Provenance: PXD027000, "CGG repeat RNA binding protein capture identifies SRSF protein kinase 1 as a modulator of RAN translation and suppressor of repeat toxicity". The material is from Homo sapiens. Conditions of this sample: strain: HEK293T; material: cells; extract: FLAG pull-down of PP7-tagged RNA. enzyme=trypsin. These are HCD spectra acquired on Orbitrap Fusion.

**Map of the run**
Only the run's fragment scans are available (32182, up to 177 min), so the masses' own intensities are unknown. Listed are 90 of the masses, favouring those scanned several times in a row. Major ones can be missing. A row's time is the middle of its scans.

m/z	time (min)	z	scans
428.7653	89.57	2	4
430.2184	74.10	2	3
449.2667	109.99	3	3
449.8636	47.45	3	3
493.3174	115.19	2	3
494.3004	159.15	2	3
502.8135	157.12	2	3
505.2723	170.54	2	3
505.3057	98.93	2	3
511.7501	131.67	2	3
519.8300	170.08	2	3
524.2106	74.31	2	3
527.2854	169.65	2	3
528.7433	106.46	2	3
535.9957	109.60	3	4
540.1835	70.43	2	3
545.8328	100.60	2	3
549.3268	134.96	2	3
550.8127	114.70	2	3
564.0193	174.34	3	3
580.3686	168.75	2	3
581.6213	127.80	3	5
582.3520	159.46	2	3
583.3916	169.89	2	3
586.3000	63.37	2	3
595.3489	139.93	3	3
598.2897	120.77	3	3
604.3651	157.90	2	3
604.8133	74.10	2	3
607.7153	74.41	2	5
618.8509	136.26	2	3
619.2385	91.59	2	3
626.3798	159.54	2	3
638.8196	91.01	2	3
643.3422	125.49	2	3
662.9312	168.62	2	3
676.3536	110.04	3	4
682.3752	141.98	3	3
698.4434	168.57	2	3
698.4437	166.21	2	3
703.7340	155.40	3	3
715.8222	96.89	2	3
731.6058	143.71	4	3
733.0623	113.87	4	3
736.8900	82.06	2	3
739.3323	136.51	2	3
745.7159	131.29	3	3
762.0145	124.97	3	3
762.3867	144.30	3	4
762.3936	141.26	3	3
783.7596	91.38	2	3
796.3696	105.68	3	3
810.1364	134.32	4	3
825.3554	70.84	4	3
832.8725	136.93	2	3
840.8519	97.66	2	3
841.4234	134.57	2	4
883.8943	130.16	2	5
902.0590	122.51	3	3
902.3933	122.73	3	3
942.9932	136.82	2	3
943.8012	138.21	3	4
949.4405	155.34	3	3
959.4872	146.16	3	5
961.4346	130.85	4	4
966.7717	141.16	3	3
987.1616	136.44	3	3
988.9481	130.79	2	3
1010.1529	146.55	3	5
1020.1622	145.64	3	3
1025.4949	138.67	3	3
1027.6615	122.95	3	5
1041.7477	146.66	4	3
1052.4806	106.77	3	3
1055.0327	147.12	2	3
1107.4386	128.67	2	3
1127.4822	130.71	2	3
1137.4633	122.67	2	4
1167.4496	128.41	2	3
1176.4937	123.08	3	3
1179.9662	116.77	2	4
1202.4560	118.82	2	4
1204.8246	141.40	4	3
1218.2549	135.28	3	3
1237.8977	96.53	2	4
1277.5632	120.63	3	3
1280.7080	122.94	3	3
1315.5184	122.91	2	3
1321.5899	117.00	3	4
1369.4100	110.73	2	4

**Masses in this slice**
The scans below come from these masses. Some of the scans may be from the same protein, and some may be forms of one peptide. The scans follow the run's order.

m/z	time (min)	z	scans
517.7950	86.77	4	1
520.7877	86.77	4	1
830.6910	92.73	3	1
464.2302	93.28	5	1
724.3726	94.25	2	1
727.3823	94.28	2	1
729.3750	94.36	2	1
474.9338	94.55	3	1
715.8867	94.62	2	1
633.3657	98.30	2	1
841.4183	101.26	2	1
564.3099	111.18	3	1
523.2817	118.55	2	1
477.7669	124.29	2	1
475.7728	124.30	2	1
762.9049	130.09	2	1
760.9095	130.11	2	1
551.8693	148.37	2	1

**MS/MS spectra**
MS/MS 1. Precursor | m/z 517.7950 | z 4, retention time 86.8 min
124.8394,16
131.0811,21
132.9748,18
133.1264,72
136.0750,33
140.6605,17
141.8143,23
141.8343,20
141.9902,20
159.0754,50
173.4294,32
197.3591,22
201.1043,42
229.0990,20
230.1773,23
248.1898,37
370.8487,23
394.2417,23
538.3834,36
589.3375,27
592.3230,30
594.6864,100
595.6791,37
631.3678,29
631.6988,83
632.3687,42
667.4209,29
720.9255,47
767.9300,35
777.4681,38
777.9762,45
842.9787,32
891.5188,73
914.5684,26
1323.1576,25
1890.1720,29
Best match: TGQPMIHIYLDK(+4.03)ETGK(+4.03)PK(+4.03), fairly confident
Labelled peaks:
594.6864,y15^3
891.5188,y15^2
133.1264,y1-H2O
159.0754,b2
720.9255,y12^2
777.9762,y13^2 13C
777.4681,y13^2
248.1898,y2
538.3834,y5
136.0750,immonium Y
592.3230,int PMIHI
667.4209,y6
914.5684,y8
230.1773,y2-H2O
131.0811,a2

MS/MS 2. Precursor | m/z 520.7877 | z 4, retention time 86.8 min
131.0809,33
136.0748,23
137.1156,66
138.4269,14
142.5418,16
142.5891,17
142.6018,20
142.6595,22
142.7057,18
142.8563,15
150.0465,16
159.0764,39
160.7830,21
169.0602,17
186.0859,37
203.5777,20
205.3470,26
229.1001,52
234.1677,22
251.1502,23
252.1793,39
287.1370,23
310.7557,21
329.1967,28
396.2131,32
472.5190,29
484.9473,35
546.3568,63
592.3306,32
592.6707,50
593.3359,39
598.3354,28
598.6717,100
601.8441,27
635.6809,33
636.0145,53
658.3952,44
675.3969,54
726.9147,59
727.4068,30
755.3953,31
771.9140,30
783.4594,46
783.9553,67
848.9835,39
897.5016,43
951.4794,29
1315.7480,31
Relative to scan 1, this peptide measures about 11.97 Da heavier. Shared peaks include scan 1's b2. Moved by the same mass, divided by the ion's charge: that scan's y12^2 to 726.9147, y13^2 to 783.4594, y15^2 to 897.5016, y15^3 to 598.6717.
Best match: TGQPMIHIYLDK(+8.01)ETGK(+8.01)PK(+8.01), confident
Labelled peaks:
598.6717,y15^3
783.9553,y13^2 13C
137.1156,y1-H2O
546.3568,y5
726.9147,y12^2
675.3969,y6
229.1001,int PM
783.4594,y13^2
658.3952,y11^2
897.5016,y15^2
252.1793,y2
159.0764,b2
848.9835,y14^2
593.3359,y10-NH3^2
186.0859,int GQ
484.9473,y12^3
131.0809,a2
592.3306,int PMIHI
1315.7480,y11
329.1967,y6-H2O^2
601.8441,y10^2
136.0748,immonium Y
251.1502,int IH
287.1370,b3
234.1677,y2-H2O

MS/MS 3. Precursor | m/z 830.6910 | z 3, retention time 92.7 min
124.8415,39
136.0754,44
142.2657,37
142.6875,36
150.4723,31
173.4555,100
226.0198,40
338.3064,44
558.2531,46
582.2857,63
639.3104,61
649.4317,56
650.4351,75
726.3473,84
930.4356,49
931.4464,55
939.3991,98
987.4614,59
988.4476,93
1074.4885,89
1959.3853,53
Best match: QDHPSSMGVYGQESGGFSGPGENR(+10.01), fairly confident
Labelled peaks:
939.3991,b9
1074.4885,y11
726.3473,y7
582.2857,y5
639.3104,y6
987.4614,y10
931.4464,y9 13C
930.4356,y9
136.0754,immonium Y

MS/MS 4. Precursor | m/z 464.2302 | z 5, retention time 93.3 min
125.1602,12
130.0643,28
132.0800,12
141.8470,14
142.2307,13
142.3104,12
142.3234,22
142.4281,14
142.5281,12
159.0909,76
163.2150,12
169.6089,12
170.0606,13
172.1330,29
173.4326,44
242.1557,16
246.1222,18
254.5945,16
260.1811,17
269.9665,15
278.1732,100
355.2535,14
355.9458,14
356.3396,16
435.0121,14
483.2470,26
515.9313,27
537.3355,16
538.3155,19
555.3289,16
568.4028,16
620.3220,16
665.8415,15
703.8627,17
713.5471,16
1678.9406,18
Best match: WSWGGSLHGSPSIHSADPDR(+6.02)R(+6.02), tentative
Labelled peaks:
278.1732,y4^2
159.0909,immonium W
172.1330,y2^2
483.2470,y8^2
538.3155,y4-NH3
246.1222,a2
703.8627,y13^2
537.3355,y4-H2O

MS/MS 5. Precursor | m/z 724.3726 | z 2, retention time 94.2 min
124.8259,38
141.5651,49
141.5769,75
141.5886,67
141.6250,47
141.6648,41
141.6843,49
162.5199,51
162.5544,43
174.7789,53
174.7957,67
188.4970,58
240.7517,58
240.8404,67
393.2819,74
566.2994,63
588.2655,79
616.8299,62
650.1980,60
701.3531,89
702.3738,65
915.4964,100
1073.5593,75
Best match: LSSSSATLLNSPDR, fairly confident
Labelled peaks:
915.4964,y8
701.3531,y6
588.2655,y5
1073.5593,y10

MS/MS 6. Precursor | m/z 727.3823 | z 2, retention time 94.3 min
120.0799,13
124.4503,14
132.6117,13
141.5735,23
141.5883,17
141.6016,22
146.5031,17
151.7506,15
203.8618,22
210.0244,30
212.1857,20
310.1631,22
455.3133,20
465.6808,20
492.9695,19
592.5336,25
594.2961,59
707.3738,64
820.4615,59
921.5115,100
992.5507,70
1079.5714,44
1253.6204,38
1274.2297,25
Against scan 5, this peptide measures about 6.02 Da heavier. Moved by the same mass: scan 5's y5 to 594.2961, y6 to 707.3738, y8 to 921.5115, y10 to 1079.5714.
Best match: LSSSSATLLNSPDR(+6.02), confident
Labelled peaks:
921.5115,y8
992.5507,y9
707.3738,y6
594.2961,y5
820.4615,y7
1079.5714,y10
1253.6204,y12

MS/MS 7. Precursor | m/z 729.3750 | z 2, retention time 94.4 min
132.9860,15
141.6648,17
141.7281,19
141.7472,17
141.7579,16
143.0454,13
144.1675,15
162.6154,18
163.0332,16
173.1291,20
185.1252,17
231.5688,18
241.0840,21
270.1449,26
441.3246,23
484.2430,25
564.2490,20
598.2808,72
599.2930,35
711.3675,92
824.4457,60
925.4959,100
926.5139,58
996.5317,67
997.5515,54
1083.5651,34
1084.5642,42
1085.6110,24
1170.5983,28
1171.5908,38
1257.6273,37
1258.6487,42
Compared with scan 5, this peptide measures about 10.00 Da heavier. Moved by the same mass: that scan's y5 to 598.2808, y6 to 711.3675, y8 to 925.4959, y10 to 1083.5651.
Best match: LSSSSATLLNSPDR(+10.01), confident
Labelled peaks:
925.4959,y8
711.3675,y6
598.2808,y5
996.5317,y9
824.4457,y7
1084.5642,y10 13C
1257.6273,y12
1083.5651,y10
1170.5983,y11
270.1449,b3-H2O
484.2430,y4
173.1291,a2
185.1252,y1

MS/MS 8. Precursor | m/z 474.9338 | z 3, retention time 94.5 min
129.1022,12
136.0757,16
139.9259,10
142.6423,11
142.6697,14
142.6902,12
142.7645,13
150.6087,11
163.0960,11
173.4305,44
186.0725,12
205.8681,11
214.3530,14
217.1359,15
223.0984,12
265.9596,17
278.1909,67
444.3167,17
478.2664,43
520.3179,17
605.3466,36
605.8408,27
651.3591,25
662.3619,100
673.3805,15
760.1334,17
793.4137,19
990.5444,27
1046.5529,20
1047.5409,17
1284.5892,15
Best match: VNGR(+6.02)PLEMIEPR(+6.02), confident
Labelled peaks:
662.3619,y11^2
278.1909,y2
605.3466,y10^2
990.5444,y8
651.3591,y5
520.3179,y4
217.1359,b4^2

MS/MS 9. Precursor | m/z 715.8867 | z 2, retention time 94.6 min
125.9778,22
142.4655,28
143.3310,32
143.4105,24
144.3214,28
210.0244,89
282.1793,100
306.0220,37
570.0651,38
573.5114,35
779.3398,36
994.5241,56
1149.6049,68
Best match: VNGR(+10.01)PLEMIEPR(+10.01), tentative
Labelled peaks:
282.1793,y2
1149.6049,b10
994.5241,y8

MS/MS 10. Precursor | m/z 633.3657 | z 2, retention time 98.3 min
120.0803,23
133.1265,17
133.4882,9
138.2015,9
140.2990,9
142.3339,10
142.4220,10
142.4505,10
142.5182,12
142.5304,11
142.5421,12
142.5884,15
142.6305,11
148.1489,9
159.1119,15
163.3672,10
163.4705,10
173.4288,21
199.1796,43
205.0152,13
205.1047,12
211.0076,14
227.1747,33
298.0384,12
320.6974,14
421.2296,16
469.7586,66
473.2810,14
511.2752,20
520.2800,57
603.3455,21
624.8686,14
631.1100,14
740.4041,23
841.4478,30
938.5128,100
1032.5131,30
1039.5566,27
Best match: LLTPTHSFLAR(+10.01), confident
Labelled peaks:
938.5128,y8
469.7586,y8^2
520.2800,y9^2
199.1796,a2
227.1747,b2
841.4478,y7
1039.5566,y9
740.4041,y6
120.0803,immonium F
603.3455,y5
511.2752,y9-H2O^2
421.2296,y7^2

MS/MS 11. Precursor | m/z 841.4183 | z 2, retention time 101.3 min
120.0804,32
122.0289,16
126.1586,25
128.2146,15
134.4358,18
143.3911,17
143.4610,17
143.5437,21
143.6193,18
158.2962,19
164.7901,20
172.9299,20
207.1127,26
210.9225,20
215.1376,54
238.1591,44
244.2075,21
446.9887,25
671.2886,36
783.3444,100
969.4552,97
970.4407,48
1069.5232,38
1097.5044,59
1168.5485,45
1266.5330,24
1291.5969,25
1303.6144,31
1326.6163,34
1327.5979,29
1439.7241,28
Best match: EILGTAQSVGC(+57.02)NVDGR(+6.02), fairly confident
Labelled peaks:
783.3444,y7
969.4552,y9
1097.5044,y10
215.1376,a2
1168.5485,y11
238.1591,y2
1326.6163,y13
1439.7241,y14

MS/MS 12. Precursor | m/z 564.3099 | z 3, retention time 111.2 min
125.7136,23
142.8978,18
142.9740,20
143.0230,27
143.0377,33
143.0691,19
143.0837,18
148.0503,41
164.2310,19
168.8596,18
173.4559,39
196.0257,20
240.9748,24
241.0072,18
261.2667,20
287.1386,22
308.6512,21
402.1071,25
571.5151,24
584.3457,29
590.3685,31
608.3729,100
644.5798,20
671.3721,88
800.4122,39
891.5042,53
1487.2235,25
Best match: R(+10.01)LQLSPWESSVVNR(+10.01), fairly confident
Labelled peaks:
608.3729,b5
671.3721,y6
891.5042,b7
800.4122,y7
590.3685,b5-H2O
584.3457,y5

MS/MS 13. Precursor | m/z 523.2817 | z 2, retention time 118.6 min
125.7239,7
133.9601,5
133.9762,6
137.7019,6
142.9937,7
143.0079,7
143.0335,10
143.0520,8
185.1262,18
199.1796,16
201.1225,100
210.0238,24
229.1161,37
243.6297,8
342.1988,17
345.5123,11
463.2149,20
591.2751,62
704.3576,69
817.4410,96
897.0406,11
Best match: DILIQYDR(+10.01), confident
Labelled peaks:
201.1225,a2
817.4410,y6
704.3576,y5
591.2751,y4
229.1161,b2
463.2149,y3
185.1262,y1
342.1988,b3

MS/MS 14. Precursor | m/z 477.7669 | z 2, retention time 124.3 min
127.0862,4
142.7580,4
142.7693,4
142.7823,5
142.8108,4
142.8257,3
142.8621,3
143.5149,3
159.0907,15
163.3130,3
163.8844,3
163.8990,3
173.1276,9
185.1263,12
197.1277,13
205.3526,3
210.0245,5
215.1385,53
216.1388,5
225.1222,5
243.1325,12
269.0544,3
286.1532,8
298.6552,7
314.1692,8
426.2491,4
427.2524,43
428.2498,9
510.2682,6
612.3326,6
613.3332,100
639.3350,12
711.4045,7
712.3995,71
Best match: EIVWLER(+10.01), confident
Labelled peaks:
613.3332,y4
712.3995,y5
215.1385,a2
427.2524,y3
159.0907,immonium W
243.1325,b2
185.1263,y1
314.1692,y2
286.1532,int VW
298.6552,y4-NH3^2
510.2682,b4-H2O
225.1222,b2-H2O

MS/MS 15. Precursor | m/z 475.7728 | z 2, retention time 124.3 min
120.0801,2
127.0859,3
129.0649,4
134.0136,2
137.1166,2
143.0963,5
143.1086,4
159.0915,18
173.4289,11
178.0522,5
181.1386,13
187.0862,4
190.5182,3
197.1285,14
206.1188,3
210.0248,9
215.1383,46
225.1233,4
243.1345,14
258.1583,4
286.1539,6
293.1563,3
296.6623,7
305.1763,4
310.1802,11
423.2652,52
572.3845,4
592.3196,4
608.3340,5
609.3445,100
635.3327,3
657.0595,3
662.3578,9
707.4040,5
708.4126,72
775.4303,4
Compared with scan 14, the neutral mass is about 3.99 Da lighter. Recurring here: that scan's b2. Shifted by that mass: scan 14's y1 to 181.1386, y2 to 310.1802, y3 to 423.2652, y4 to 609.3445, y5 to 708.4126.
Best match: EIVWLER(+6.02), confident
Labelled peaks:
609.3445,y4
708.4126,y5
423.2652,y3
215.1383,a2
159.0915,immonium W
243.1345,b2
181.1386,y1
310.1802,y2
296.6623,y4-NH3^2
286.1539,int VW
258.1583,int VW-CO
592.3196,y4-NH3
305.1763,y4^2
225.1233,b2-H2O
293.1563,y2-NH3

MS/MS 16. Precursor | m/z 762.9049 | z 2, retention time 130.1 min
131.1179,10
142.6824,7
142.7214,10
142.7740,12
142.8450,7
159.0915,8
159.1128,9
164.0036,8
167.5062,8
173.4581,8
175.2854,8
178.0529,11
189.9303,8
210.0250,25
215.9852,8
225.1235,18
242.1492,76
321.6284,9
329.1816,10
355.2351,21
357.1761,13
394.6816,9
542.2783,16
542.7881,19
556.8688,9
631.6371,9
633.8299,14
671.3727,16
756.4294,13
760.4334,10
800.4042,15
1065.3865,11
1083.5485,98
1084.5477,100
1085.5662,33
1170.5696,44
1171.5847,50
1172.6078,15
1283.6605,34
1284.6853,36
Best match: LQLSPWESSVVNR(+10.01), fairly confident
Labelled peaks:
1084.5477,y9 13C
1083.5485,y9
242.1492,b2
1170.5696,y10
1283.6605,y11
355.2351,b3
225.1235,b2-NH3
542.2783,y9^2
671.3727,y6
800.4042,y7
633.8299,y11-NH3^2
329.1816,int QLS
159.0915,immonium W

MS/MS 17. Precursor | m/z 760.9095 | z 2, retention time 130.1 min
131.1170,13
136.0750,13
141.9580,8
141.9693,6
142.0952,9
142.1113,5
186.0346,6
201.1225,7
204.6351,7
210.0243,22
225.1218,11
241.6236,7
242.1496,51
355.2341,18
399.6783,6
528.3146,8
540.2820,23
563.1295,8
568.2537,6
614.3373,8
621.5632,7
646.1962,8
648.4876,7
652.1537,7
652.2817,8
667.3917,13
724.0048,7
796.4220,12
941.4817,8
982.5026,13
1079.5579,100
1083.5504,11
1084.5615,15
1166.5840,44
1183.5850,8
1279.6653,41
Relative to scan 16, the neutral mass is about 3.99 Da lighter. The peaks in common include that scan's b2 and b3. Shifted by that mass, divided by the ion's charge: scan 16's y6 to 667.3917, y7 to 796.4220, y9 to 1079.5579, y9^2 to 540.2820, y10 to 1166.5840.
Best match: LQLSPWESSVVNR(+6.02), confident
Labelled peaks:
1079.5579,y9
242.1496,b2
1166.5840,y10
1279.6653,y11
540.2820,y9^2
355.2341,b3
982.5026,y8
667.3917,y6
796.4220,y7
225.1218,b2-NH3
941.4817,b8
201.1225,int LS

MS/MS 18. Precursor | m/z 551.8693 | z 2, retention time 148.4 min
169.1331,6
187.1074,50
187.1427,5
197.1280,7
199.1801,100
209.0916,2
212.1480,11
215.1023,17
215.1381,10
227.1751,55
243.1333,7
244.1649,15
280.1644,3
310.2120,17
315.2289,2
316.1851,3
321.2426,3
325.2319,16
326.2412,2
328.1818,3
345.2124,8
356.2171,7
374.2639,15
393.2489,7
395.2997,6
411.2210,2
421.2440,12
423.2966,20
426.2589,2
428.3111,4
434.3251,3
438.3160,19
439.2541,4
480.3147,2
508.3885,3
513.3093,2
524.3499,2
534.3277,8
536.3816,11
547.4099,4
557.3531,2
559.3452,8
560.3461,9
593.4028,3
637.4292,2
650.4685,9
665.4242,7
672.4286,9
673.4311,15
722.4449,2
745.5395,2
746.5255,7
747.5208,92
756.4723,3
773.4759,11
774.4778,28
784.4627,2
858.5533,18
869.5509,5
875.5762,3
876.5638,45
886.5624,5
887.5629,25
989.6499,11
Best match: LLEPVLLLGK(+8.01), confident
Labelled peaks:
199.1801,a2
747.5208,y7
227.1751,b2
876.5638,y8
423.2966,int PVLL
438.3160,y4
858.5533,y8-H2O
310.2120,int PVL
325.2319,y3
374.2639,y7^2
212.1480,y2
536.3816,int PVLLL
989.6499,y9
215.1381,int LE-CO
650.4685,y6
534.3277,b5-H2O
665.4242,b6
356.2171,b3
243.1333,int LE
197.1280,int PV
169.1331,int PV-CO
439.2541,int LEPV
593.4028,int PVLLLG
326.2412,int VLL
637.4292,a6

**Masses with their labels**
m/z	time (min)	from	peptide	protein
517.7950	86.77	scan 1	TGQPMIHIYLDK(+4.03)ETGK(+4.03)PK(+4.03)	EWSR1
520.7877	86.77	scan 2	TGQPMIHIYLDK(+8.01)ETGK(+8.01)PK(+8.01)	EWSR1
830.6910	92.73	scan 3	QDHPSSMGVYGQESGGFSGPGENR(+10.01)	EWSR1
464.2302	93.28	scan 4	WSWGGSLHGSPSIHSADPDR(+6.02)R(+6.02) (uncertain)	MAP7, if the peptide is right
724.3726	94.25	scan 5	LSSSSATLLNSPDR	MAP7
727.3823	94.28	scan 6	LSSSSATLLNSPDR(+6.02)	MAP7
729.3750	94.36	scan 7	LSSSSATLLNSPDR(+10.01)	MAP7
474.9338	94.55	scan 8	VNGR(+6.02)PLEMIEPR(+6.02)	RPS16
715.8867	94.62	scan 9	VNGR(+10.01)PLEMIEPR(+10.01) (uncertain)	RPS16, if the peptide is right
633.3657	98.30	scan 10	LLTPTHSFLAR(+10.01)	MAP7
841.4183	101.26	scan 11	EILGTAQSVGC(+57.02)NVDGR(+6.02)	RPL12
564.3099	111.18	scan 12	R(+10.01)LQLSPWESSVVNR(+10.01)	MAP7
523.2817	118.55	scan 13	DILIQYDR(+10.01)	RPS16
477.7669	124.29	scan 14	EIVWLER(+10.01)	MAP7
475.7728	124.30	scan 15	EIVWLER(+6.02)	MAP7
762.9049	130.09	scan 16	LQLSPWESSVVNR(+10.01)	MAP7
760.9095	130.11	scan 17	LQLSPWESSVVNR(+6.02)	MAP7
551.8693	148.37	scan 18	LLEPVLLLGK(+8.01)	RPS16

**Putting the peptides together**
- Scans 1, 2 and 3: 2 peptides of RNA-binding protein EWS (EWSR1, Q01844). These scans cover residues 269-292 and 393-410 of its 656 residues.
- Scans 5, 6, 7, 10, 12, 14, 15, 16 and 17: 5 peptides of Ensconsin (MAP7, Q14244). These scans cover residues 85-91, 199-212 and 215-239 of its 749 residues. Scan 4 may belong here too.
- Scans 8, 13 and 18: 3 peptides of Small ribosomal subunit protein uS9 (RPS16, P62249). These scans cover residues 34-45, 51-60 and 110-117 of its 146 residues. Scan 9 may belong here too.